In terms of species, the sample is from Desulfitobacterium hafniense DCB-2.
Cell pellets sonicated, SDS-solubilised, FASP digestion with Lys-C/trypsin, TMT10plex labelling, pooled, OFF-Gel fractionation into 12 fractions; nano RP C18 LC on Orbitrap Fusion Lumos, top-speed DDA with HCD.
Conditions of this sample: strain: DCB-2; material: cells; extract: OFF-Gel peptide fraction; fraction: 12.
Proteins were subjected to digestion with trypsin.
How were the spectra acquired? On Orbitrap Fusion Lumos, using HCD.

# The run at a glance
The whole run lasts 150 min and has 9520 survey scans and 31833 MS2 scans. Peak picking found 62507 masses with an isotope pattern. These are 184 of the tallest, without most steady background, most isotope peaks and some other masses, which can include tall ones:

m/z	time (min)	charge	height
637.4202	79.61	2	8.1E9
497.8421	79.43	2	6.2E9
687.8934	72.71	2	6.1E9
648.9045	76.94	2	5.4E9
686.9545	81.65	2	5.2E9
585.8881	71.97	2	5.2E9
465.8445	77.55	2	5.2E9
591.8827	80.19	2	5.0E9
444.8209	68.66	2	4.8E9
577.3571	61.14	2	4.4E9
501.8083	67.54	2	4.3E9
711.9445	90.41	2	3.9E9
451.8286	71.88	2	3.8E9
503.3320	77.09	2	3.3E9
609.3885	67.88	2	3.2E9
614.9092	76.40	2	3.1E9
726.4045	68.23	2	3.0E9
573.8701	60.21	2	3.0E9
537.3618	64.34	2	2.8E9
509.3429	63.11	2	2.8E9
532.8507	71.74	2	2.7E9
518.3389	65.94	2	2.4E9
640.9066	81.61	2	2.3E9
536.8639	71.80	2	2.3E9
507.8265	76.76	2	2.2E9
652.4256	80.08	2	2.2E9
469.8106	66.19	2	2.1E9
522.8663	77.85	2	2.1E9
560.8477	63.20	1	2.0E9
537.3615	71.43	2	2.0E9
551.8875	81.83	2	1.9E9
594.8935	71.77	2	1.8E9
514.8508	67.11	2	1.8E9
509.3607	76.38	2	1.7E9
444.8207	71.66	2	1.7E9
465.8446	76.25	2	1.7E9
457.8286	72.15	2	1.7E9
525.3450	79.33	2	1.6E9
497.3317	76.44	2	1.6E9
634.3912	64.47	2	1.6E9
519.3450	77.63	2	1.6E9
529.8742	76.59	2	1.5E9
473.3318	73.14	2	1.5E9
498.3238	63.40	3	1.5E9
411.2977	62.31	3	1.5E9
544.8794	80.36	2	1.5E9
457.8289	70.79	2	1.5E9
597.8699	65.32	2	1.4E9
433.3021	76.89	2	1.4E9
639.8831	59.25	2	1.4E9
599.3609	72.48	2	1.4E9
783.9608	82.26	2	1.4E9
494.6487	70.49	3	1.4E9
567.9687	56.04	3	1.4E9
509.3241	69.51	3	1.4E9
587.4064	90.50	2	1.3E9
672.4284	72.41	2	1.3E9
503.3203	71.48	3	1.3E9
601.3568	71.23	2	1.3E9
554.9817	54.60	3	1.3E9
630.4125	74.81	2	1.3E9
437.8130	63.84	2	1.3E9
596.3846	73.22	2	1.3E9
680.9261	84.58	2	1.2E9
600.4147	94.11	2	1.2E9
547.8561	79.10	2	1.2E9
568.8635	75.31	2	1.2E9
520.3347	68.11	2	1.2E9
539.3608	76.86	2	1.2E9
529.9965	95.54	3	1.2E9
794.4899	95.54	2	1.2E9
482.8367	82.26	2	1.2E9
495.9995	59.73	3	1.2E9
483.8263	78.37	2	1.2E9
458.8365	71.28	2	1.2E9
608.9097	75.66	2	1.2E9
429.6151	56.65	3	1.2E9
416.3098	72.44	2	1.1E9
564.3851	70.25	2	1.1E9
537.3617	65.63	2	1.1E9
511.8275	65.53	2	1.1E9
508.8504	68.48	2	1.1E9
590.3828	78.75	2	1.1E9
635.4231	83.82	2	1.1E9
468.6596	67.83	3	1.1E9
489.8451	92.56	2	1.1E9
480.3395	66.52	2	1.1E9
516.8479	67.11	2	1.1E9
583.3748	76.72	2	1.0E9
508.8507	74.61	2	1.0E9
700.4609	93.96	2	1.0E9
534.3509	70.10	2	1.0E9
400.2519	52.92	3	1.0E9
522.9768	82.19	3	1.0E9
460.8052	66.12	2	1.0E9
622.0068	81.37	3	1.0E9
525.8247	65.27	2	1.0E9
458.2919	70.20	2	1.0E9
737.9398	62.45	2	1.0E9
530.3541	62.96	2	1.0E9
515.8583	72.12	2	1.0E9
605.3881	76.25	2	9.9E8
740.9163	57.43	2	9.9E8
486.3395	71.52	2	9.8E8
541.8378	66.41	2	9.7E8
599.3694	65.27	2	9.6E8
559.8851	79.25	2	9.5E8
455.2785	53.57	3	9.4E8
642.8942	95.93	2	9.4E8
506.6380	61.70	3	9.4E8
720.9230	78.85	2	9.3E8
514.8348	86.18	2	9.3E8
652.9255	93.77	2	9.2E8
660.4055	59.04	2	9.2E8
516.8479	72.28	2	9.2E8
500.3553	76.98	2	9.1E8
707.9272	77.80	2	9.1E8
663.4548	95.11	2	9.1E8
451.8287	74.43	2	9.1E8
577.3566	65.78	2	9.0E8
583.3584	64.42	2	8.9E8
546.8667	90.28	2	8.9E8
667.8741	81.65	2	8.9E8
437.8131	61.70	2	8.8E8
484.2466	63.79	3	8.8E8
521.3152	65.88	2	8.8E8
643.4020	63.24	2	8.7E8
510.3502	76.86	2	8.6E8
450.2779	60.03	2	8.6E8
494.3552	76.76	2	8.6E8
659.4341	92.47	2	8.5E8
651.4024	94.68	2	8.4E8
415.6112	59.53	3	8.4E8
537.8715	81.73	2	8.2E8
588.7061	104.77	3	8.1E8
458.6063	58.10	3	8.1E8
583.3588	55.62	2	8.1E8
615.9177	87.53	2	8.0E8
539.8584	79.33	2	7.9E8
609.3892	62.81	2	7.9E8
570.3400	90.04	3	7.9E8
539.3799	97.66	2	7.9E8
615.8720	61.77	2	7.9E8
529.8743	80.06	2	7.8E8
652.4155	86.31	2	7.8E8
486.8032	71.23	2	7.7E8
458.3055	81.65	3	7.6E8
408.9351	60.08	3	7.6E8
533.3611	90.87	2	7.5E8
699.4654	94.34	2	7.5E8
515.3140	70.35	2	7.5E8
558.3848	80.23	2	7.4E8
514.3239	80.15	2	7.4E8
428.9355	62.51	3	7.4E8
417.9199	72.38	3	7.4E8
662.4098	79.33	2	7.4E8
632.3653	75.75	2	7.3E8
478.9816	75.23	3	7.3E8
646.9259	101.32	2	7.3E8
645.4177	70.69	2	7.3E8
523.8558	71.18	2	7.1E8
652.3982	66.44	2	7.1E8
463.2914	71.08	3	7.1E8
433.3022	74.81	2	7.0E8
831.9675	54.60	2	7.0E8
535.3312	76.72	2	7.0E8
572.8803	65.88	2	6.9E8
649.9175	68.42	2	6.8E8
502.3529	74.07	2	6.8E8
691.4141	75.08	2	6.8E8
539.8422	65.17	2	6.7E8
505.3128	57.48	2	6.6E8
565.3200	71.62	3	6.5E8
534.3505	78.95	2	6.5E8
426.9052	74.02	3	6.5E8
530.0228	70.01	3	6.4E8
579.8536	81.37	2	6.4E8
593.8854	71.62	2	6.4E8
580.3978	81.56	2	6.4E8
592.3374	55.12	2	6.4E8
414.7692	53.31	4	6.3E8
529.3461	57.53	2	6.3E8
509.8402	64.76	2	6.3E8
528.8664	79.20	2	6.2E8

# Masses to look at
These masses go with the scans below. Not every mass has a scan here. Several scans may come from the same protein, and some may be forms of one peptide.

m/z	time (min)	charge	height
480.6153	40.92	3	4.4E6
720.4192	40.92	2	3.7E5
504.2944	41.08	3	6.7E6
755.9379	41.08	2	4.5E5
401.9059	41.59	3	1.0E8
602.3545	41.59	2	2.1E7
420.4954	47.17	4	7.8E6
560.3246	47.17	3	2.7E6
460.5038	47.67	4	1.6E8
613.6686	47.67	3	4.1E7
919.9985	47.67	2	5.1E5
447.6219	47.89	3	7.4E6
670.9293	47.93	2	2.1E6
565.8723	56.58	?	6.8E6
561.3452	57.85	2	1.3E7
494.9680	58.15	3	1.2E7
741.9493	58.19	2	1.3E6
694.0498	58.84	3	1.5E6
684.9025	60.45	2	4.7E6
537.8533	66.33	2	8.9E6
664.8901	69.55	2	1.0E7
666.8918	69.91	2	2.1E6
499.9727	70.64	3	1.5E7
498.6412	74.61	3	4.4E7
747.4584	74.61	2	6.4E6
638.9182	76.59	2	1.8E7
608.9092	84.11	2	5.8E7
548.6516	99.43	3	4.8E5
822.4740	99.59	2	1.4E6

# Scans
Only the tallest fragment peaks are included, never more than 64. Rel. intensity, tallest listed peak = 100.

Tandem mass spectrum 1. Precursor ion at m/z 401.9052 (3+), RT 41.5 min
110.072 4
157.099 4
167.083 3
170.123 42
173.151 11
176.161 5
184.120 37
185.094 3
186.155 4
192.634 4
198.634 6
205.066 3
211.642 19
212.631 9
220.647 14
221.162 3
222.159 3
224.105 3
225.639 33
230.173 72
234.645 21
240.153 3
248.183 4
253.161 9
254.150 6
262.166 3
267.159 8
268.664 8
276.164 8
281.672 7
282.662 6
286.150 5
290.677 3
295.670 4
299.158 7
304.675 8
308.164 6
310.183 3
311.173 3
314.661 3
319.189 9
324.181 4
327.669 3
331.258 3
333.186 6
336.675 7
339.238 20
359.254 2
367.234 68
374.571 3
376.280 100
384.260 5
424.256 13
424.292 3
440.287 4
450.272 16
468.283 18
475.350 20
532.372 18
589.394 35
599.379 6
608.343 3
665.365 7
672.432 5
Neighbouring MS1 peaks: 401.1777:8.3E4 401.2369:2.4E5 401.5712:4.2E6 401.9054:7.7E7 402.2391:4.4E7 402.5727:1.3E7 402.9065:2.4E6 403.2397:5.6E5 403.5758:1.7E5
Likeliest peptide: (+229.16)-HTM(+15.99)GGVK(+229.16) [very high, 99%]
Fragment annotation:
* 376.28 = y1
* 230.17 = whole tag
* 367.23 = b1
* 184.12 = b1++
* 589.39 = y4
* 225.64 = b2-H2O++
* 234.65 = b2++
* 339.24 = a1
* 475.35 = y2
* 468.28 = b2
* 532.37 = y3
* 450.27 = b2-H2O
* 299.16 = b3-H2O++
* 336.68 = b4++
* 665.37 = b5-CH4SO
* 308.16 = b3++
* 672.43 = y5-CH4SO
* 110.07 = imm. H
* 440.29 = a2
* 157.10 = int GV
* 205.07 = int M(+15.99)G
* 608.34 = b4-CH4SO
* 327.67 = b4-H2O++
* 359.25 = y1-NH3

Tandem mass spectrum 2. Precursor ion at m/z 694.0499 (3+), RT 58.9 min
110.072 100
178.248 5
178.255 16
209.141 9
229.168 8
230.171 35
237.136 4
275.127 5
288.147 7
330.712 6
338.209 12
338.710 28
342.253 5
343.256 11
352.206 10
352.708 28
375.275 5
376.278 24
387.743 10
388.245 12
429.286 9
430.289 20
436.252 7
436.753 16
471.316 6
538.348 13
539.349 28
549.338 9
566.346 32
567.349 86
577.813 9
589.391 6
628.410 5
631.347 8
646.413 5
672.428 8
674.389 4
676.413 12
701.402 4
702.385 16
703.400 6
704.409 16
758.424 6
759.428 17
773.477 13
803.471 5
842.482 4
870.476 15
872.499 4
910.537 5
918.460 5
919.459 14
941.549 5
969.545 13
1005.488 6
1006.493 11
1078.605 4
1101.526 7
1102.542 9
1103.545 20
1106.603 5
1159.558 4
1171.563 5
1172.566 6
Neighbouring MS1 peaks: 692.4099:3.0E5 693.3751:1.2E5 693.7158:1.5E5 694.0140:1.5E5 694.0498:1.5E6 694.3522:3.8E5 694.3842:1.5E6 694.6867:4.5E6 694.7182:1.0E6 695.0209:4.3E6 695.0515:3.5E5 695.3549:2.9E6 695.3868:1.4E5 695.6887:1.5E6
Likeliest peptide: (+229.16)-AGLC(+57.02)APAVHHTM(+15.99)GGVK(+229.16) [low, 60%] / (+229.16)-AGLC(+57.02)APAVHH(+15.99)TMGGVK(+229.16) [very low, 25%]
The doubt is over which residue is modified.
Fragment annotation, taking the likeliest candidate:
* 110.07 = imm. H
* 230.17 = whole tag
* 376.28 = y1
* 702.39 = b5
* 870.48 = b7
* 969.55 = b8
* 773.48 = y6-CH4SO
* 672.43 = y5-CH4SO
* 631.35 = b4
* 471.32 = b3
* 589.39 = y4
* 941.55 = a8
* 1106.60 = b9
* 910.54 = y7-CH4SO
* 674.39 = a5
* 842.48 = a7
* 1078.61 = a9

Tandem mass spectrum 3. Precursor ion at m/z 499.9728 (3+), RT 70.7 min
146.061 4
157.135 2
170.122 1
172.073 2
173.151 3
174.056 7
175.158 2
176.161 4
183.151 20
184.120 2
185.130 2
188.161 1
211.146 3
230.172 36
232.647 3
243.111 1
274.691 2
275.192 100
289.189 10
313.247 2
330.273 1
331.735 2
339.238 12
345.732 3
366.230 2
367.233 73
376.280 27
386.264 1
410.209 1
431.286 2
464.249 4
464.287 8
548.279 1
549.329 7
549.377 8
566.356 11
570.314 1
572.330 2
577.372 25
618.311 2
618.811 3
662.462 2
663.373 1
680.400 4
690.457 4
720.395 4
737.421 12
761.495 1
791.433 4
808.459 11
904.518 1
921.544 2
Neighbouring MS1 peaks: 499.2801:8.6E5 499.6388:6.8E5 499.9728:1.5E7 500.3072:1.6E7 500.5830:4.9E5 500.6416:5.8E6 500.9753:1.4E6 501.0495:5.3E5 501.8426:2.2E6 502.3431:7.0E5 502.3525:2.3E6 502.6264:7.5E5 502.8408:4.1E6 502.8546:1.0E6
Likeliest peptide: (+229.16)-HPIIAGNW(+3.99)K(+229.16) [high, 90%]
Fragment annotation:
* 367.23 = b1
* 230.17 = whole tag
* 376.28 = y1
* 577.37 = b3
* 183.15 = int PI-CO
* 339.24 = a1
* 737.42 = y4
* 566.36 = y2
* 808.46 = y5
* 289.19 = b3++
* 464.29 = b2
* 549.38 = a3
* 549.33 = y2-NH3
* 680.40 = y3
* 791.43 = y5-NH3
* 720.40 = y4-NH3
* 690.46 = b4
* 232.65 = b2++
* 211.15 = int PI
* 345.73 = b4++
* 921.54 = y6
* 172.07 = int GN
* 184.12 = b1++
* 662.46 = a4
* 157.14 = int IA-CO
* 185.13 = int IA
* 663.37 = y3-NH3
* 904.52 = y6-NH3
* 761.50 = b5
* 243.11 = int AGN

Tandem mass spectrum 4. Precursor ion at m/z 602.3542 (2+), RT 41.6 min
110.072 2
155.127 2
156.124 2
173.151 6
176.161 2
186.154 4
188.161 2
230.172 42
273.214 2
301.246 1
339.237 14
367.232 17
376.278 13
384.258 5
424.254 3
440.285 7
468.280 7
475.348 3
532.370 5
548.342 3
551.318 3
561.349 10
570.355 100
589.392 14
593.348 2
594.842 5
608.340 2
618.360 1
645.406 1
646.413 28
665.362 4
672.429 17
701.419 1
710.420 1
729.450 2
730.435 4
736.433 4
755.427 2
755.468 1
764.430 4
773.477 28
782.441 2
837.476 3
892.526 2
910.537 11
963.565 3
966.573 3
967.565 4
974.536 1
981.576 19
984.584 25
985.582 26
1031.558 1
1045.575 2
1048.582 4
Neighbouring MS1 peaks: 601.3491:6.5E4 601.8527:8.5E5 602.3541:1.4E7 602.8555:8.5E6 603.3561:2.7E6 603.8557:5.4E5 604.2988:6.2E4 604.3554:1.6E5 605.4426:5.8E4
Same neutral mass as scan 1, at another charge and at about the same time. Shared peaks include scan 1's b1, b2, y1, y2, y3 and y4.
Likeliest peptide: (+229.16)-HTM(+15.99)GGVK(+229.16) [very high, 99%]
Fragment annotation:
* 570.36 = p-CH4SO++
* 230.17 = whole tag
* 773.48 = y6-CH4SO
* 367.23 = b1
* 672.43 = y5-CH4SO
* 339.24 = a1
* 589.39 = y4
* 376.28 = y1
* 468.28 = b2
* 440.29 = a2
* 532.37 = y3
* 736.43 = y5
* 764.43 = b6-CH4SO
* 665.36 = b5-CH4SO
* 837.48 = y6
* 551.32 = b3-CH4SO
* 475.35 = y2
* 110.07 = imm. H
* 608.34 = b4-CH4SO
* 593.35 = p-H2O++

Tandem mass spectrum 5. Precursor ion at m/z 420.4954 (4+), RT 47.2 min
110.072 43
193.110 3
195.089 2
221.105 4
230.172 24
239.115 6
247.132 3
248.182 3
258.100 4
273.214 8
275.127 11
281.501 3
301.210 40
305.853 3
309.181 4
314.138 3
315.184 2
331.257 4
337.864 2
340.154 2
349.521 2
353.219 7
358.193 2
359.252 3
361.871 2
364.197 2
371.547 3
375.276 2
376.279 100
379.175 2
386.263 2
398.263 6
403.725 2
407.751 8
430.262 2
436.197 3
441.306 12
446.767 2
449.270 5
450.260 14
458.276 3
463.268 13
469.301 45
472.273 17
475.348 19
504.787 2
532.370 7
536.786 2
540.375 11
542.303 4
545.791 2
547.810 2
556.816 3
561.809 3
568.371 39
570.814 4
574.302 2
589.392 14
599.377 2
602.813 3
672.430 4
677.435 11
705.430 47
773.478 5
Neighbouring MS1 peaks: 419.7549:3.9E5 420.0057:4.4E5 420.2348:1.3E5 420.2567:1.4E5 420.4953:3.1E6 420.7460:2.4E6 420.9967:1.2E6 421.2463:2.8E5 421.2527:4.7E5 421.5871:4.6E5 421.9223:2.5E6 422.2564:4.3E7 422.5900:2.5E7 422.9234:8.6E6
Against scan 4, this peptide measures about 475.26 Da heavier. Recurring here: that scan's y1, y2, y3 and y4.
Likeliest peptide: (+229.16)-APAVHHTM(+15.99)GGVK(+229.16) [very high, 98%]
Fragment annotation:
* 376.28 = y1
* 705.43 = b5
* 469.30 = b3
* 110.07 = imm. H
* 301.21 = b1
* 568.37 = b4
* 230.17 = whole tag
* 475.35 = y2
* 472.27 = b7++
* 589.39 = y4
* 463.27 = b7-H2O++
* 441.31 = a3
* 540.38 = a4
* 275.13 = int HH
* 677.44 = a5
* 273.21 = a1
* 532.37 = y3
* 353.22 = b5++
* 239.12 = int HT
* 398.26 = b2
* 773.48 = y6-CH4SO
* 221.11 = int HT-H2O
* 672.43 = y5-CH4SO
* 247.13 = int HH-CO
* 359.25 = y1-NH3
* 281.50 = b6+++
* 602.81 = b10++
* 315.18 = b7+++
* 574.30 = b9++
* 364.20 = b8+++
* 545.79 = b8++
* 536.79 = b8-H2O++

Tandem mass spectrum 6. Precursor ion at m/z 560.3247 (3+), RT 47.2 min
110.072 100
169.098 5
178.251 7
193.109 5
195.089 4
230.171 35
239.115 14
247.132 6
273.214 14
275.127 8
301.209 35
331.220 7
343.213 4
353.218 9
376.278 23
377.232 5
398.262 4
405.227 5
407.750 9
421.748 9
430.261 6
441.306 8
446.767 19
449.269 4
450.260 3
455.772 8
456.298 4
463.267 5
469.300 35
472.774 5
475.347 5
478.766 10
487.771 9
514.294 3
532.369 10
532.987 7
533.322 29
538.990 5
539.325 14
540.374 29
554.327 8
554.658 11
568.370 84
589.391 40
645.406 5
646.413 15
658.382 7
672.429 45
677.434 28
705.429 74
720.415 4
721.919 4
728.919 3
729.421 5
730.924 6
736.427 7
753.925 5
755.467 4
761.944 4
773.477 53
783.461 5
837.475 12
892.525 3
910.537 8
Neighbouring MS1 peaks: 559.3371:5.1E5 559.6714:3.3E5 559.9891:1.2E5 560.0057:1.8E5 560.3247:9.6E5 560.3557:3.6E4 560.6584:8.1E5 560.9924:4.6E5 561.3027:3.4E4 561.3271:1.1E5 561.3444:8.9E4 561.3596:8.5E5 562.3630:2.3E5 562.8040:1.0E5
The same neutral mass as scan 5, in a different charge state and at about the same time. Shared peaks include that scan's b3, b4, b5, b5++, y1, y2, y3 and y4.
Likeliest peptide: (+229.16)-APAVHHTM(+15.99)GGVK(+229.16) [very high, 99%]
Fragment annotation:
* 110.07 = imm. H
* 568.37 = b4
* 705.43 = b5
* 773.48 = y6-CH4SO
* 672.43 = y5-CH4SO
* 589.39 = y4
* 230.17 = whole tag
* 469.30 = b3
* 301.21 = b1
* 540.37 = a4
* 677.43 = a5
* 376.28 = y1
* 273.21 = a1
* 239.12 = int HT
* 837.48 = y6
* 532.37 = y3
* 478.77 = y7-H2O++
* 421.75 = b6++
* 353.22 = b5++
* 487.77 = y7++
* 441.31 = a3
* 910.54 = y7-CH4SO
* 275.13 = int HH
* 455.77 = y7-CH4SO++
* 736.43 = y5
* 247.13 = int HH-CO
* 405.23 = int PAVH
* 475.35 = y2
* 463.27 = b7-H2O++
* 538.99 = p-CH4SO+++
* 169.10 = int PA
* 398.26 = b2

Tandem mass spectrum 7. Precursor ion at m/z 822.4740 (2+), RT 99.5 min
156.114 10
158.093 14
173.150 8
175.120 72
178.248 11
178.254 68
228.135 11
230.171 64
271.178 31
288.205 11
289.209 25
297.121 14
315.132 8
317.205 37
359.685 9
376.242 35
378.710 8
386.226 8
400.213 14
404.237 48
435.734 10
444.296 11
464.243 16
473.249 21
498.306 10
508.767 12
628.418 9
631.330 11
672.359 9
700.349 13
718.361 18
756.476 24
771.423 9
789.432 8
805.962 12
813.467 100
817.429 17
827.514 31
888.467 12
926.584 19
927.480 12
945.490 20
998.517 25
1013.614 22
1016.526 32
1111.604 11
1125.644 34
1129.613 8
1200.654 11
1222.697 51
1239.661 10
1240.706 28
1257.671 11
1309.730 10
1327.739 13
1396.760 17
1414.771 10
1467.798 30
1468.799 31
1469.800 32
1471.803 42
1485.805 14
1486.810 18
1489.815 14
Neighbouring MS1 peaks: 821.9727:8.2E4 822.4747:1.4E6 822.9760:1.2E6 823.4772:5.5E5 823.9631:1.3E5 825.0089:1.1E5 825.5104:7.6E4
Likeliest peptide: (+229.16)-SSP(+15.99)NSVAGALAGVLR [moderate, 75%]
Fragment annotation:
* 813.47 = p-H2O++
* 175.12 = y1
* 230.17 = whole tag
* 1222.70 = y13-H2O
* 404.24 = b2
* 317.21 = b1
* 376.24 = a2
* 1016.53 = b9
* 827.51 = y9
* 271.18 = y2-NH3
* 1240.71 = y13
* 998.52 = b9-H2O
* 289.21 = a1
* 756.48 = y8
* 1013.61 = y11
* 945.49 = b8
* 926.58 = y10
* 718.36 = b5
* 817.43 = b6
* 297.12 = int SP(+15.99)N-H2O
* 158.09 = y1-NH3
* 700.35 = b5-H2O
* 1327.74 = y14
* 888.47 = b7
* 927.48 = b8-H2O
* 631.33 = b4
* 228.14 = int VAG
* 1257.67 = b12
* 288.21 = y2
* 1111.60 = b10-H2O
* 444.30 = y4
* 1200.65 = b11
* 1239.66 = b12-H2O
* 1309.73 = y14-H2O
* 498.31 = y5-NH3
* 628.42 = y6
* 1129.61 = b10
* 789.43 = a6
* 315.13 = int SP(+15.99)N
* 386.23 = b2-H2O

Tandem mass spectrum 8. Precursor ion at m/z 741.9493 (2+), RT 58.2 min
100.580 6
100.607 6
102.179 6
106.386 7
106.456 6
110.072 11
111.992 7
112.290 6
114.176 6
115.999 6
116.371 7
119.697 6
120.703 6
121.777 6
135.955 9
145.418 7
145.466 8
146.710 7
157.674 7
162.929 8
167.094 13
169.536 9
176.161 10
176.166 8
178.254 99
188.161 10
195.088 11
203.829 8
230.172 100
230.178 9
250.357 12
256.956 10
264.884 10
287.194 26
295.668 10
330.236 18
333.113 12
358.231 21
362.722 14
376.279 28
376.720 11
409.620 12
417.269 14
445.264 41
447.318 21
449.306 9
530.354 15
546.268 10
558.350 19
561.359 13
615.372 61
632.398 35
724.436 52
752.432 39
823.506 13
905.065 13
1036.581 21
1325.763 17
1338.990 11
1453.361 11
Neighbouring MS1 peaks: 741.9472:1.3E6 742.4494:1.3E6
Likeliest peptide: (+229.16)-GASLGHVANAK(+229.16) [very high, 99%]
Fragment annotation:
* 230.17 = whole tag
* 615.37 = b5
* 724.44 = a6
* 445.26 = b3
* 752.43 = b6
* 632.40 = y4
* 376.28 = y1
* 287.19 = b1
* 447.32 = y2
* 358.23 = b2
* 1036.58 = b9
* 558.35 = b4
* 330.24 = a2
* 530.35 = a4
* 417.27 = a3
* 561.36 = y3
* 110.07 = imm. H
* 376.72 = b6++

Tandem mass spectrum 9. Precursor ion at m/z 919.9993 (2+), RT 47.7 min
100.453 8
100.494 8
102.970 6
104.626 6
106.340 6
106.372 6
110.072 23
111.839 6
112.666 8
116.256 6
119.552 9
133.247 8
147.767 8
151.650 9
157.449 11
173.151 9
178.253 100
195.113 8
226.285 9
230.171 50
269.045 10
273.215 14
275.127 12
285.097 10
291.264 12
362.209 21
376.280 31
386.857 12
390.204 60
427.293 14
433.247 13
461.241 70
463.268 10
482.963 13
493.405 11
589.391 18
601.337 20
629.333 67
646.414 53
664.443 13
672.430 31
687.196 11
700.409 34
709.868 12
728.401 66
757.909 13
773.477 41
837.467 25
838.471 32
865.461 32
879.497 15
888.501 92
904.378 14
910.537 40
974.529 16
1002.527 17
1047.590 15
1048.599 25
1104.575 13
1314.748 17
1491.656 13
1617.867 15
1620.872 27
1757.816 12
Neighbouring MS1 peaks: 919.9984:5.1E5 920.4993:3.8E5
Relative to scan 5, this peptide measures about 160.03 Da heavier. Shared peaks include scan 5's y1 and y4. Moved by the same mass: that scan's b1 to 461.24 (b2 here), b3 to 629.33 (b4 here), b4 to 728.40 (b5 here), b5 to 865.46 (b6 here).
Likeliest peptide: (+229.16)-C(+57.02)APAVHHTM(+15.99)GGVK(+229.16) [very high, 99%]
Fragment annotation:
* 461.24 = b2
* 629.33 = b4
* 728.40 = b5
* 390.20 = b1
* 230.17 = whole tag
* 773.48 = y6-CH4SO
* 910.54 = y7-CH4SO
* 700.41 = a5
* 865.46 = b6
* 672.43 = y5-CH4SO
* 376.28 = y1
* 837.47 = a6
* 110.07 = imm. H
* 362.21 = a1
* 601.34 = a4
* 589.39 = y4
* 1002.53 = b7
* 974.53 = y7
* 433.25 = a2

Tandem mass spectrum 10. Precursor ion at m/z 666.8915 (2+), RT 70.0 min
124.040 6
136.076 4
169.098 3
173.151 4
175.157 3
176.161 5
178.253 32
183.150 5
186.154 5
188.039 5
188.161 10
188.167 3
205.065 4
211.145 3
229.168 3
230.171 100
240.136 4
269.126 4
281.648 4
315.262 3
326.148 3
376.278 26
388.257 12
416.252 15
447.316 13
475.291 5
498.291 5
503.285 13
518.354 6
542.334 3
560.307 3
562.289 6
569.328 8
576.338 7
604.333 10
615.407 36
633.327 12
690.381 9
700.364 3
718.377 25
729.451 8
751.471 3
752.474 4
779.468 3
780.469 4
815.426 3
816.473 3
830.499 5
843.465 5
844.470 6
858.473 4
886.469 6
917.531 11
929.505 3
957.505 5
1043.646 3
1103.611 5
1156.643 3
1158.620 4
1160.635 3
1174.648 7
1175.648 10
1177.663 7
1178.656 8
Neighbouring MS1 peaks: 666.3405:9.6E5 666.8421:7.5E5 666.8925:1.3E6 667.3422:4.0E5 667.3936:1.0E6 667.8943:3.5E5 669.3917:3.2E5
Likeliest peptide: (+229.16)-WSTNPAAK(+229.16) [very high, 99%]
Fragment annotation:
* 230.17 = whole tag
* 615.41 = y4
* 376.28 = y1
* 718.38 = b4
* 416.25 = b1
* 447.32 = y2
* 503.29 = b2
* 388.26 = a1
* 917.53 = y7
* 604.33 = b3
* 690.38 = a4
* 729.45 = y5
* 576.34 = a3
* 886.47 = b6
* 518.35 = y3
* 957.51 = b7
* 830.50 = y6
* 475.29 = a2
* 858.47 = a6
* 240.14 = int PAA
* 929.51 = a7
* 700.36 = b4-H2O
* 815.43 = b5

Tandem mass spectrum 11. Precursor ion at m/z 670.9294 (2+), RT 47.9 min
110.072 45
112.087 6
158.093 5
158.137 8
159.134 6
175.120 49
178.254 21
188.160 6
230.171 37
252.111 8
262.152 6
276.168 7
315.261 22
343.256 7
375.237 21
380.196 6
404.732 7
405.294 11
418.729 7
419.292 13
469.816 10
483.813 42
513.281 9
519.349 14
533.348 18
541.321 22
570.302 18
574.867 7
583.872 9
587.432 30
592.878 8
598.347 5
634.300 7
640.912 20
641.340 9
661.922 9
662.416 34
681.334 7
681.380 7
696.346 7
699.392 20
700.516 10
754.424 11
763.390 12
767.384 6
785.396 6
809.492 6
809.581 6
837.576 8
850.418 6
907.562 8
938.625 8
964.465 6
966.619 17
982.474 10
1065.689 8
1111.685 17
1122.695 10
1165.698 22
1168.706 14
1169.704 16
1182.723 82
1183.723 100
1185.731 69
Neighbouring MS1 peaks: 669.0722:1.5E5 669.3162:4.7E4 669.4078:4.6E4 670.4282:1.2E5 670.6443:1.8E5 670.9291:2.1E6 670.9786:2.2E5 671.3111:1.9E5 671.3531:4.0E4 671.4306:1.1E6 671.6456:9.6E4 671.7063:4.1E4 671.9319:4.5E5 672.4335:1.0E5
Likeliest peptide: (+229.16)-K(+229.16)LHEVTR [very high, 99%]
Fragment annotation:
* 175.12 = y1
* 110.07 = imm. H
* 483.81 = b4++
* 230.17 = whole tag
* 662.42 = p-NH3++
* 587.43 = b1
* 375.24 = y3
* 533.35 = b5++
* 966.62 = b4
* 754.42 = y6
* 700.52 = b2
* 583.87 = b6++
* 641.34 = y5
* 661.92 = p-H2O++
* 938.63 = a4
* 837.58 = b3
* 1065.69 = b5
* 276.17 = y2
* 574.87 = b6-H2O++
* 809.58 = a3
* 112.09 = imm. R-NH3
* 380.20 = int LHE
* 158.09 = y1-NH3

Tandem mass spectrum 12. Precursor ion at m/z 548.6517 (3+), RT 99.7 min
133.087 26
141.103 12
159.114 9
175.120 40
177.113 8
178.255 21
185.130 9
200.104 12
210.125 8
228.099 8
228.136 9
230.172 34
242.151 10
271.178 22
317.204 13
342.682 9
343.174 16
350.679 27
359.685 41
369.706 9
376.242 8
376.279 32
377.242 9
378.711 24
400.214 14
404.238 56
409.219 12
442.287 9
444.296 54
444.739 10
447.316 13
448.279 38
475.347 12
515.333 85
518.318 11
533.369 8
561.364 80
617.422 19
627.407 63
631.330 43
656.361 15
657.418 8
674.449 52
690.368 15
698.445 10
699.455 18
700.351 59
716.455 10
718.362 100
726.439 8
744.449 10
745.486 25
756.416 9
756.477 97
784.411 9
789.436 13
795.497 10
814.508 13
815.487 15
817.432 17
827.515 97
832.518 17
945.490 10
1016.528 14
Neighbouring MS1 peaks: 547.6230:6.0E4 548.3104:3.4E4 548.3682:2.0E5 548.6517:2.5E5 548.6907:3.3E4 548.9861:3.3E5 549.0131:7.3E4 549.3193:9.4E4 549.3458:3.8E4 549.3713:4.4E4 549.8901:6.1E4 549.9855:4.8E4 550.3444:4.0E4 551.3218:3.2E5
Likeliest peptide: (+229.16)-SSP(+15.99)NSVAGALAGVLR [moderate, 75%]
Fragment annotation:
* 718.36 = b5
* 827.52 = y9
* 756.48 = y8
* 515.33 = y5
* 700.35 = b5-H2O
* 404.24 = b2
* 444.30 = y4
* 631.33 = b4
* 175.12 = y1
* 230.17 = whole tag
* 271.18 = y2-NH3
* 699.46 = y7
* 817.43 = b6
* 690.37 = a5
* 1016.53 = b9
* 789.44 = a6
* 317.20 = b1
* 200.10 = int AGA
* 945.49 = b8
* 242.15 = int GAL
* 185.13 = int AL
* 228.14 = int VAG
* 228.10 = int P(+15.99)N
* 376.24 = a2

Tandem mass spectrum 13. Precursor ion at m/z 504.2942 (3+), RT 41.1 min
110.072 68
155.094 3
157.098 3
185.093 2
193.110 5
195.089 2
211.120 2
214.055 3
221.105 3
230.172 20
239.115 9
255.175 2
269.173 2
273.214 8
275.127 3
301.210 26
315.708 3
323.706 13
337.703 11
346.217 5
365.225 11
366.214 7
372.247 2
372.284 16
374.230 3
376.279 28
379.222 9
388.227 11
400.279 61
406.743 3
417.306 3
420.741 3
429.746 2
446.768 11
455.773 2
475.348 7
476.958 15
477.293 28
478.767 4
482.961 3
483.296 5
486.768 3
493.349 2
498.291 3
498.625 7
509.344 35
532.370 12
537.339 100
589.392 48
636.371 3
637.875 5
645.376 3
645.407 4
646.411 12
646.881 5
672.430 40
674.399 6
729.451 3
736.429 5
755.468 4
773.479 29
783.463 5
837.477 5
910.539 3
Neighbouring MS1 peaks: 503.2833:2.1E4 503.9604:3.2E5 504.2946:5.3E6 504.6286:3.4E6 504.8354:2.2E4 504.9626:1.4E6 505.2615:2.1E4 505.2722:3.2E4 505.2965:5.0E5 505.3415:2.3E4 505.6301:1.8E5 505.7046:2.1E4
Relative to scan 6, the neutral mass is about 168.09 Da lighter. The peaks in common include that scan's b1, y1, y2, y3, y4, y5 and y6. Shifted by that mass, divided by the ion's charge: scan 6's b4 to 400.28 (b2 here), b5 to 537.34 (b3 here), b5++ to 269.17 (b3++ here), b6++ to 337.70 (b4++ here).
Likeliest peptide: (+229.16)-AVHHTM(+15.99)GGVK(+229.16) [very high, 99%]
Fragment annotation:
* 537.34 = b3
* 110.07 = imm. H
* 400.28 = b2
* 589.39 = y4
* 672.43 = y5-CH4SO
* 509.34 = a3
* 773.48 = y6-CH4SO
* 376.28 = y1
* 301.21 = b1
* 230.17 = whole tag
* 372.28 = a2
* 532.37 = y3
* 337.70 = b4++
* 388.23 = b5++
* 379.22 = b5-H2O++
* 239.12 = int HT
* 273.21 = a1
* 475.35 = y2
* 674.40 = b4
* 736.43 = y5
* 837.48 = y6
* 478.77 = y7-H2O++
* 275.13 = int HH
* 221.11 = int HT-H2O
* 910.54 = y7-CH4SO
* 498.29 = p-H2O+++
* 157.10 = int GV
* 482.96 = p-CH4SO+++
* 269.17 = b3++
* 211.12 = int HT-CO

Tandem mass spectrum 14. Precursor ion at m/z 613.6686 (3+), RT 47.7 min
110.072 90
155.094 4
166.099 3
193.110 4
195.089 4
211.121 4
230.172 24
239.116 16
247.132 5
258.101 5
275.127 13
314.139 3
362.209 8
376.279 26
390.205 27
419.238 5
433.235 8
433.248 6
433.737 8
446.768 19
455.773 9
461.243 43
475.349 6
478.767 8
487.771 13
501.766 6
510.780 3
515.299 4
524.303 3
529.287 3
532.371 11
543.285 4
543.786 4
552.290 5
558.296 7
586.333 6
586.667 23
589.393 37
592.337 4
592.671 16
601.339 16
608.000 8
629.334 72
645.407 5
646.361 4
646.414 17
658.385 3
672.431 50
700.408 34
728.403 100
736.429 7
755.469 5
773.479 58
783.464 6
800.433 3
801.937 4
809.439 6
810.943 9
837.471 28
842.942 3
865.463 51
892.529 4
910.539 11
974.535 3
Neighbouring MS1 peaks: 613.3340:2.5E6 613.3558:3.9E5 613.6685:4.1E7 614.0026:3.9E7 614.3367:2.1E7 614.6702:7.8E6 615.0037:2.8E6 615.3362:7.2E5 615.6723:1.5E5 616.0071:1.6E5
The same neutral mass as scan 9, at another charge and at about the same time. Shared peaks include scan 9's b1, b2, b4, b5, b6, y1, y4 and y7.
Likeliest peptide: (+229.16)-C(+57.02)APAVHHTM(+15.99)GGVK(+229.16) [very high, 99%]
Fragment annotation:
* 728.40 = b5
* 110.07 = imm. H
* 629.33 = b4
* 773.48 = y6-CH4SO
* 865.46 = b6
* 672.43 = y5-CH4SO
* 461.24 = b2
* 589.39 = y4
* 700.41 = a5
* 837.47 = y6
* 390.21 = b1
* 376.28 = y1
* 230.17 = whole tag
* 239.12 = int HT
* 601.34 = a4
* 487.77 = y7++
* 275.13 = int HH
* 910.54 = y7-CH4SO
* 532.37 = y3
* 455.77 = y7-CH4SO++
* 362.21 = a1
* 433.74 = b6++ isotope
* 478.77 = y7-H2O++
* 433.24 = b6++
* 608.00 = p-NH3+++
* 736.43 = y5
* 558.30 = b3
* 475.35 = y2
* 433.25 = a2
* 501.77 = b7++
* 419.24 = y6++
* 247.13 = int HH-CO
* 552.29 = b8++
* 543.79 = b8-H2O++ isotope
* 592.34 = p-CH4SO+++
* 211.12 = int HT-CO
* 543.29 = b8-H2O++
* 974.54 = y7

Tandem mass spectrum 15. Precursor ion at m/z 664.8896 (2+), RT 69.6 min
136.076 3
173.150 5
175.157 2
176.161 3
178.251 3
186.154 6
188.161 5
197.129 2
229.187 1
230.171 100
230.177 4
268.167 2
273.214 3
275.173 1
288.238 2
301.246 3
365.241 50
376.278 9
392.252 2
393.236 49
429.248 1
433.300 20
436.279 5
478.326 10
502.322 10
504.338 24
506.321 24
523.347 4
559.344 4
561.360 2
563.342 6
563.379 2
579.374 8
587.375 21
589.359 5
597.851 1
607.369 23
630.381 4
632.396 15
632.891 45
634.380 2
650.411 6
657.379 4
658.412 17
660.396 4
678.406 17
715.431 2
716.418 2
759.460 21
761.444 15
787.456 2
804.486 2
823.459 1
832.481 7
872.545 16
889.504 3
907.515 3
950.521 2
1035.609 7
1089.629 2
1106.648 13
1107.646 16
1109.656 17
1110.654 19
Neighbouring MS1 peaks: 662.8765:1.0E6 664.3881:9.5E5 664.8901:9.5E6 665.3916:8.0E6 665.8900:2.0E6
Likeliest peptide: (+229.16)-YLTAM(+15.99)AGK(+229.16) [very high, 99%]
Fragment annotation:
* 230.17 = whole tag
* 365.24 = a1
* 393.24 = b1
* 632.89 = p-CH4SO++
* 504.34 = y3
* 506.32 = b2
* 607.37 = b3
* 587.38 = y4-CH4SO
* 759.46 = y6-CH4SO
* 433.30 = y2
* 678.41 = b4
* 658.41 = y5-CH4SO
* 872.55 = y7-CH4SO
* 761.44 = b5-CH4SO
* 478.33 = a2
* 376.28 = y1
* 579.37 = a3
* 832.48 = b6-CH4SO
* 650.41 = a4
* 589.36 = b3-H2O
* 660.40 = b4-H2O
* 889.50 = b7-CH4SO
* 136.08 = imm. Y
* 823.46 = y6

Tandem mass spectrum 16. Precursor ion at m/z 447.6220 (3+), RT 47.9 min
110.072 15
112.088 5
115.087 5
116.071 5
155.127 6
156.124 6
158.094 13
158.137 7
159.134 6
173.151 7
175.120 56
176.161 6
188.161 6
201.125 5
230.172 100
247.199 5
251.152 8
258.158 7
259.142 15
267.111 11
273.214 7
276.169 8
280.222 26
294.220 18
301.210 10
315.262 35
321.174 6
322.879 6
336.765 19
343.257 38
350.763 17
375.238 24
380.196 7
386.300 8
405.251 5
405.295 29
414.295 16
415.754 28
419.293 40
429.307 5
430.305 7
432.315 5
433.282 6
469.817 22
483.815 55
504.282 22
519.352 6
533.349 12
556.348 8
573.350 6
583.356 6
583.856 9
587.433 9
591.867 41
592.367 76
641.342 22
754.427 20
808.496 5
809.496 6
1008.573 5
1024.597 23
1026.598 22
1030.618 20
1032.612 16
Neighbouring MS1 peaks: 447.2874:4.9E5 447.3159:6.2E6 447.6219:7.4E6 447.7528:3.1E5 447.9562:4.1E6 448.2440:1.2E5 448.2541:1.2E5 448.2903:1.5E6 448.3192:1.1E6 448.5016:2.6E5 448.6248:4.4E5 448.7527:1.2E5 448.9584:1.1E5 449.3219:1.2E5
The same neutral mass as scan 11, at another charge and at about the same time. The peaks in common include that scan's b1, b4++, b5++, y1, y2, y3, y5 and y6.
Likeliest peptide: (+229.16)-K(+229.16)LHEVTR [very high, 99%]
Fragment annotation:
* 230.17 = whole tag
* 175.12 = y1
* 483.82 = b4++
* 419.29 = b3++
* 375.24 = y3
* 641.34 = y5
* 504.28 = y4
* 754.43 = y6
* 294.22 = b1++
* 350.76 = b2++
* 110.07 = imm. H
* 259.14 = y2-NH3
* 158.09 = y1-NH3
* 533.35 = b5++
* 587.43 = b1
* 276.17 = y2
* 380.20 = int LHE
* 258.16 = y2-H2O
* 321.17 = y5++
* 112.09 = imm. R-NH3

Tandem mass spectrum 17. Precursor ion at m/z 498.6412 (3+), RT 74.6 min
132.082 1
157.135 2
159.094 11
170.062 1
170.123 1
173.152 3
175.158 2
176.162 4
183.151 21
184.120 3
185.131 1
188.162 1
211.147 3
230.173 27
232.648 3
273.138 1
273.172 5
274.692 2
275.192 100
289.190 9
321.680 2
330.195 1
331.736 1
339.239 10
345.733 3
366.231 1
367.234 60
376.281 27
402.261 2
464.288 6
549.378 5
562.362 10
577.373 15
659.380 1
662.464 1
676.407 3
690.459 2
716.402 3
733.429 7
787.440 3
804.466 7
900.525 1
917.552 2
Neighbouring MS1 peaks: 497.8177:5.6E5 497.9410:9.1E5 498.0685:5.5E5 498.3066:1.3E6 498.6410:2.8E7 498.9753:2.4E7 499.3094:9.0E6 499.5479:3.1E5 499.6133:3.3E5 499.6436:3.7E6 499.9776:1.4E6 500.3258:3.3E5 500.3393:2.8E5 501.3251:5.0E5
Against scan 3, the neutral mass is about 3.99 Da lighter. Shared peaks include that scan's b1++, b2, b2++, b3, b3++, b4, b4++ and y1. Shifted by that mass: scan 3's y2 to 562.36, y3 to 676.41, y4 to 733.43, y5 to 804.47, y6 to 917.55.
Likeliest peptide: (+229.16)-HPIIAGNWK(+229.16) [very high, 99%]
Fragment annotation:
* 367.23 = b1
* 230.17 = whole tag
* 376.28 = y1
* 183.15 = int PI-CO
* 577.37 = b3
* 159.09 = imm. W
* 339.24 = a1
* 562.36 = y2
* 289.19 = b3++
* 733.43 = y4
* 804.47 = y5
* 464.29 = b2
* 549.38 = a3
* 273.17 = y2-NH3++
* 716.40 = y4-NH3
* 232.65 = b2++
* 787.44 = y5-NH3
* 676.41 = y3
* 345.73 = b4++
* 211.15 = int PI
* 184.12 = b1++
* 690.46 = b4
* 917.55 = y6
* 157.14 = int IA-CO
* 185.13 = int IA
* 659.38 = y3-NH3
* 900.53 = y6-NH3
* 330.20 = y3-NH3++
* 662.46 = a4

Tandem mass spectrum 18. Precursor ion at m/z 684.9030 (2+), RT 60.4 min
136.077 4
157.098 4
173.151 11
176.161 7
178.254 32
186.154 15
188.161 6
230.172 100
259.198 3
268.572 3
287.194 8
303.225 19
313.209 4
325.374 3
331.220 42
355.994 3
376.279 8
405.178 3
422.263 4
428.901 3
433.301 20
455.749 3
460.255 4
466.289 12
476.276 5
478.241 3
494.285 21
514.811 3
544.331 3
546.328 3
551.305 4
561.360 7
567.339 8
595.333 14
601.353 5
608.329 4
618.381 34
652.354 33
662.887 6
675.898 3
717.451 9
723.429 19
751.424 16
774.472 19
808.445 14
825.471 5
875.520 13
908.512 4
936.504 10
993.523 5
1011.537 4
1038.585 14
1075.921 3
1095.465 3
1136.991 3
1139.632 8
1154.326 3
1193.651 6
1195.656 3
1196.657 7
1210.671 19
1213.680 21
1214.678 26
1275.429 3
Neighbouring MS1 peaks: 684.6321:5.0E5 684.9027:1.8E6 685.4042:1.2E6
Likeliest peptide: (+229.16)-TYTGVGQGK(+229.16) [very high, 99%]
Fragment annotation:
* 230.17 = whole tag
* 331.22 = b1
* 618.38 = y4
* 652.35 = b4
* 494.29 = b2
* 433.30 = y2
* 723.43 = a5
* 303.23 = a1
* 774.47 = y6
* 751.42 = b5
* 595.33 = b3
* 1038.59 = y8
* 808.45 = b6
* 875.52 = y7
* 466.29 = a2
* 936.50 = b7
* 717.45 = y5
* 376.28 = y1
* 567.34 = a3
* 561.36 = y3
* 601.35 = y4-NH3
* 993.52 = b8
* 476.28 = b2-H2O
* 908.51 = a7
* 136.08 = imm. Y
* 157.10 = int GV
* 675.90 = p-H2O++
* 544.33 = y3-NH3

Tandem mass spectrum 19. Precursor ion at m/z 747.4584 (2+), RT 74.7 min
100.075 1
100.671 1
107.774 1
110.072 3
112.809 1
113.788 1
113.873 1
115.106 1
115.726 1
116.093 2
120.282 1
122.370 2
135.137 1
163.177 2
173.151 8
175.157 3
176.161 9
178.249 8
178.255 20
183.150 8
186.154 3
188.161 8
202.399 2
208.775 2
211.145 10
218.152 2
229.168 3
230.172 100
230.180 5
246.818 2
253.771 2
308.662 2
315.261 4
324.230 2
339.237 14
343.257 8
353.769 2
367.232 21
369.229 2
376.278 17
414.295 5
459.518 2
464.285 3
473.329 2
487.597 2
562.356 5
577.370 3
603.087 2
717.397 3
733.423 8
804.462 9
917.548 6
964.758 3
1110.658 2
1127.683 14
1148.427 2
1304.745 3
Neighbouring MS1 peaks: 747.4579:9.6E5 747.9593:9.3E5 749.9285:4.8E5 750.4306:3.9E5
Same neutral mass as scan 17, in a different charge state and at about the same time. The peaks in common include scan 17's b1, b2, b3, y1, y2, y4, y5 and y6.
Likeliest peptide: (+229.16)-HPIIAGNWK(+229.16) [very high, 99%]
Fragment annotation:
* 230.17 = whole tag
* 367.23 = b1
* 376.28 = y1
* 339.24 = a1
* 1127.68 = y8
* 804.46 = y5
* 733.42 = y4
* 917.55 = y6
* 562.36 = y2
* 577.37 = b3
* 464.29 = b2
* 110.07 = imm. H
* 1110.66 = y8-NH3
* 324.23 = int PII

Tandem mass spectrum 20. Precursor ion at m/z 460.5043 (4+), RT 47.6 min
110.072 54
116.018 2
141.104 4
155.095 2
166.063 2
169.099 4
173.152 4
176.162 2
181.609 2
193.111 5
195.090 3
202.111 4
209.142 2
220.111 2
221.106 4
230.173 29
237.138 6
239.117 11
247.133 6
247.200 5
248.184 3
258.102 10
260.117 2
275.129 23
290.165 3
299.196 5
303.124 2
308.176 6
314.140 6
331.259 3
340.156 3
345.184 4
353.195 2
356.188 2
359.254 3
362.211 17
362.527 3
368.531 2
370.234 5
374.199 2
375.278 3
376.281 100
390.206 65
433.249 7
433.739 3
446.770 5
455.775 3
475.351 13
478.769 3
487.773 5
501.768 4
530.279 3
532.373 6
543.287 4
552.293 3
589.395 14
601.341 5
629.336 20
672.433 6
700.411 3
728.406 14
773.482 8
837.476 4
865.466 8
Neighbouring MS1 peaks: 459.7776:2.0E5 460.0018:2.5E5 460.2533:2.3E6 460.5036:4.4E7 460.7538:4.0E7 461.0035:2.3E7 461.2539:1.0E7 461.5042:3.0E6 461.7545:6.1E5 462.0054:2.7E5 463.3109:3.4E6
Same neutral mass as scan 9, at another charge and at about the same time. Recurring here: scan 9's b1, b4, b5, b6, y1 and y4.
Likeliest peptide: (+229.16)-C(+57.02)APAVHHTM(+15.99)GGVK(+229.16) [very high, 99%]
Fragment annotation:
* 376.28 = y1
* 390.21 = b1
* 110.07 = imm. H
* 230.17 = whole tag
* 275.13 = int HH
* 629.34 = b4
* 362.21 = a1
* 728.41 = b5
* 589.40 = y4
* 475.35 = y2
* 239.12 = int HT
* 865.47 = b6
* 773.48 = y6-CH4SO
* 433.25 = a2
* 237.14 = int VH
* 308.18 = int AVH
* 532.37 = y3
* 672.43 = y5-CH4SO
* 247.13 = int HH-CO
* 601.34 = a4
* 487.77 = y7++
* 141.10 = int AP-CO
* 221.11 = int HT-H2O
* 501.77 = b7++
* 837.48 = y6
* 169.10 = int AP
* 543.29 = b8-H2O++
* 700.41 = a5
* 478.77 = y7-H2O++
* 455.78 = y7-CH4SO++
* 552.29 = b8++
* 359.25 = y1-NH3
* 374.20 = int VHH
* 368.53 = b8+++
* 209.14 = int VH-CO

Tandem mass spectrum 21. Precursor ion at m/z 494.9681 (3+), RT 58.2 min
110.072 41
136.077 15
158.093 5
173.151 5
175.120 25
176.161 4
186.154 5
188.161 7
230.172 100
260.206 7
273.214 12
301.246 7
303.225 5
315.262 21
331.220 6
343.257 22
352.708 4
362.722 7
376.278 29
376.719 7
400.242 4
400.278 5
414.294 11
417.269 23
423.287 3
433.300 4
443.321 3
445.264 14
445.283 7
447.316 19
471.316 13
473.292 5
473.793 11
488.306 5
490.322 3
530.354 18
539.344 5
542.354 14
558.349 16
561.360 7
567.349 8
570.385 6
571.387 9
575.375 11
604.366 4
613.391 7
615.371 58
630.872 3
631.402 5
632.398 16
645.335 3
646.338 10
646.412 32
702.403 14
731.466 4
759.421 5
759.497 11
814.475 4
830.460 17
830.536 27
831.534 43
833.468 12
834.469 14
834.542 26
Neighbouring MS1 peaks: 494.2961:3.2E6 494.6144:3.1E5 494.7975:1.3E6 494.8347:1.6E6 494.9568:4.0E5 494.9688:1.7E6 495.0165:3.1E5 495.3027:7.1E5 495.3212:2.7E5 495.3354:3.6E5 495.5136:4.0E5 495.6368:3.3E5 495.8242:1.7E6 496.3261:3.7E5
The same neutral mass as scan 8, at another charge and at about the same time. Shared peaks include that scan's b3, b4, b5, b6++, y1, y2, y3 and y4.
Likeliest peptide: (+229.16)-GASLGHVANAK(+229.16) [very high, 99%]
Fragment annotation:
* 230.17 = whole tag
* 615.37 = b5
* 110.07 = imm. H
* 376.28 = y1
* 417.27 = a3
* 447.32 = y2
* 530.35 = a4
* 558.35 = b4
* 632.40 = y4
* 445.26 = b3
* 376.72 = b6++
* 561.36 = y3
* 731.47 = y5

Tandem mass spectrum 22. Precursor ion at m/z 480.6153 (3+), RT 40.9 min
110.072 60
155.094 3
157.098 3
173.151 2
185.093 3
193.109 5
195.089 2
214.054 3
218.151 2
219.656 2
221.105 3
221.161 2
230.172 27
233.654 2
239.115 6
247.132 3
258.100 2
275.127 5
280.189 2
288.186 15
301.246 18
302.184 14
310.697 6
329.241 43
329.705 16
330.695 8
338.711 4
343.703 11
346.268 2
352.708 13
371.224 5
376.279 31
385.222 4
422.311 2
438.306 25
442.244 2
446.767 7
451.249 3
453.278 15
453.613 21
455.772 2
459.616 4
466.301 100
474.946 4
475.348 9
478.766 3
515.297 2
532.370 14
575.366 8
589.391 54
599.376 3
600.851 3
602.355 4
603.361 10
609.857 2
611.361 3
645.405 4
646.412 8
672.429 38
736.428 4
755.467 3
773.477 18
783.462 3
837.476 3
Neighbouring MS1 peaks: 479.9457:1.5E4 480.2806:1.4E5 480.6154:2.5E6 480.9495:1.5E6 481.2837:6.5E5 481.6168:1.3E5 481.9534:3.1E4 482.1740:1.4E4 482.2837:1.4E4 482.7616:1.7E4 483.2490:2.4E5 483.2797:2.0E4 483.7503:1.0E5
Compared with scan 13, the neutral mass is about 71.04 Da lighter. Recurring here: scan 13's y1, y2, y3, y4, y5 and y6. Moved by the same mass, divided by the ion's charge: scan 13's b2 to 329.24 (b1 here), b3 to 466.30 (b2 here), b3++ to 233.65 (b2++ here), b4 to 603.36 (b3 here), b4++ to 302.18 (b3++ here).
Likeliest peptide: (+229.16)-VHHTM(+15.99)GGVK(+229.16) [very high, 99%]
Fragment annotation:
* 466.30 = b2
* 110.07 = imm. H
* 589.39 = y4
* 329.24 = b1
* 672.43 = y5-CH4SO
* 376.28 = y1
* 230.17 = whole tag
* 438.31 = a2
* 301.25 = a1
* 773.48 = y6-CH4SO
* 532.37 = y3
* 302.18 = b3++
* 352.71 = b4++
* 343.70 = b4-H2O++
* 603.36 = b3
* 475.35 = y2
* 575.37 = a3
* 239.12 = int HT
* 275.13 = int HH
* 736.43 = y5
* 157.10 = int GV
* 221.11 = int HT-H2O
* 837.48 = y6
* 247.13 = int HH-CO
* 478.77 = y7-H2O++
* 233.65 = b2++

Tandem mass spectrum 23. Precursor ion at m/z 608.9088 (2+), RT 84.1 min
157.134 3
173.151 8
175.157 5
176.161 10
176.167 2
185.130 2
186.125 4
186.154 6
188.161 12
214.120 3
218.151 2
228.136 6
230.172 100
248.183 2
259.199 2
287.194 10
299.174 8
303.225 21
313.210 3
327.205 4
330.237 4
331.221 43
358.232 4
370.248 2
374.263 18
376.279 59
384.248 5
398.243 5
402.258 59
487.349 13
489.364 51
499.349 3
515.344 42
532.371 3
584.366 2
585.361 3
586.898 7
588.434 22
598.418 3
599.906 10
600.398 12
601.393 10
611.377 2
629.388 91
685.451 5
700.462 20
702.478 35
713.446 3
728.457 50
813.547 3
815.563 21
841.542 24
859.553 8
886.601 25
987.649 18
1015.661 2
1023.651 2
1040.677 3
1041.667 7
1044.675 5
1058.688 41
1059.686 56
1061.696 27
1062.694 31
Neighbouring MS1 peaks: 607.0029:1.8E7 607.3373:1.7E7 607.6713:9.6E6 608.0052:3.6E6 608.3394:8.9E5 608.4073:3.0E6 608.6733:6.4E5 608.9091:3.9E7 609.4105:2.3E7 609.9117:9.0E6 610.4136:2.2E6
Likeliest peptide: (+229.16)-TALNVLK(+229.16) [very high, 99%]
Fragment annotation:
* 230.17 = whole tag
* 629.39 = b4
* 376.28 = y1
* 402.26 = b2
* 489.36 = y2
* 728.46 = b5
* 331.22 = b1
* 515.34 = b3
* 702.48 = y4
* 886.60 = y6
* 841.54 = b6
* 588.43 = y3
* 303.23 = a1
* 815.56 = y5
* 700.46 = a5
* 374.26 = a2
* 487.35 = a3
* 600.40 = p-NH3++
* 601.39 = a4
* 599.91 = p-H2O++
* 299.17 = int ALN
* 228.14 = int LN
* 685.45 = y4-NH3
* 384.25 = b2-H2O
* 398.24 = int ALNV
* 327.21 = int LNV
* 186.13 = int NV-CO
* 813.55 = a6
* 214.12 = int NV
* 157.13 = int AL-CO
* 185.13 = int AL
* 611.38 = b4-H2O

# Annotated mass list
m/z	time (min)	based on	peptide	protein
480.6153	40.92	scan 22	(+229.16)-VHHTM(+15.99)GGVK(+229.16)	Urocanate reductase (B8FUP4)
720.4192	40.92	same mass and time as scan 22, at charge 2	(+229.16)-VHHTM(+15.99)GGVK(+229.16)	Urocanate reductase (B8FUP4)
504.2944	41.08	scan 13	(+229.16)-AVHHTM(+15.99)GGVK(+229.16)	Urocanate reductase (B8FUP4)
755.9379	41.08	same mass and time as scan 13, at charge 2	(+229.16)-AVHHTM(+15.99)GGVK(+229.16)	Urocanate reductase (B8FUP4)
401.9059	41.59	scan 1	(+229.16)-HTM(+15.99)GGVK(+229.16)	Urocanate reductase (B8FUP4)
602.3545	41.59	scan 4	(+229.16)-HTM(+15.99)GGVK(+229.16)	Urocanate reductase (B8FUP4)
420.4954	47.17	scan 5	(+229.16)-APAVHHTM(+15.99)GGVK(+229.16)	Urocanate reductase (B8FUP4)
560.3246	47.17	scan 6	(+229.16)-APAVHHTM(+15.99)GGVK(+229.16)	Urocanate reductase (B8FUP4)
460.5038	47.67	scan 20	(+229.16)-C(+57.02)APAVHHTM(+15.99)GGVK(+229.16)	Urocanate reductase (B8FUP4)
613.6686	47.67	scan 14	(+229.16)-C(+57.02)APAVHHTM(+15.99)GGVK(+229.16)	Urocanate reductase (B8FUP4)
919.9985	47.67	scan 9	(+229.16)-C(+57.02)APAVHHTM(+15.99)GGVK(+229.16)	Urocanate reductase (B8FUP4)
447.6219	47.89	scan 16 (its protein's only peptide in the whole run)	(+229.16)-K(+229.16)LHEVTR	Uncharacterized protein (B8FY66) (rests on one peptide)
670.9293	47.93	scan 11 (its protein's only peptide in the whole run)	(+229.16)-K(+229.16)LHEVTR	Uncharacterized protein (B8FY66) (rests on one peptide)
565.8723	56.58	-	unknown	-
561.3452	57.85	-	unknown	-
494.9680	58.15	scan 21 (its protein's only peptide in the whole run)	(+229.16)-GASLGHVANAK(+229.16)	Formate dehydrogenase, alpha subunit (B8FUK6) (rests on one peptide)
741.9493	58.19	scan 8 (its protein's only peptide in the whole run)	(+229.16)-GASLGHVANAK(+229.16)	Formate dehydrogenase, alpha subunit (B8FUK6) (rests on one peptide)
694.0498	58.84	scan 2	(+229.16)-AGLC(+57.02)APAVHHTM(+15.99)GGVK(+229.16) (site uncertain)	Urocanate reductase (B8FUP4)
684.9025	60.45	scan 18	(+229.16)-TYTGVGQGK(+229.16)	Urocanate reductase (B8FUP4)
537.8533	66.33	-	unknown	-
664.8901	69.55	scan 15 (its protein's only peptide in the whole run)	(+229.16)-YLTAM(+15.99)AGK(+229.16)	Uroporphyrinogen decarboxylase (URO-D) domain-containing protein (B8FYN2) (rests on one peptide)
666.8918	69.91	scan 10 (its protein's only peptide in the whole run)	(+229.16)-WSTNPAAK(+229.16)	MucB/RseB N-terminal domain-containing protein (B8FZS6) (rests on one peptide)
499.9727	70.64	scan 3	(+229.16)-HPIIAGNW(+3.99)K(+229.16)	tpiA
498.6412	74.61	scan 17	(+229.16)-HPIIAGNWK(+229.16)	tpiA
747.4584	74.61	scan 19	(+229.16)-HPIIAGNWK(+229.16)	tpiA
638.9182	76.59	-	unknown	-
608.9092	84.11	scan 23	(+229.16)-TALNVLK(+229.16)	tpiA
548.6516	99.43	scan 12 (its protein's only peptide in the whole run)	(+229.16)-SSP(+15.99)NSVAGALAGVLR (uncertain)	Stage V sporulation protein S (B8G063), if the peptide is right (rests on one peptide)
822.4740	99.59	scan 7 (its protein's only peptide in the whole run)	(+229.16)-SSP(+15.99)NSVAGALAGVLR (uncertain)	Stage V sporulation protein S (B8G063), if the peptide is right (rests on one peptide)

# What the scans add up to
- Scans 1, 2, 4, 5, 6, 9, 13, 14, 18, 20 and 22: 7 peptides of Urocanate reductase (Dhaf_4309, B8FUP4). These scans cover residues 412-427 and 516-524 of its 598 residues.
- Scans 3, 17, 19 and 23: 2 peptides of Triosephosphate isomerase (tpiA, B8FXW1). These scans cover residues 5-13 and 47-53 of its 255 residues.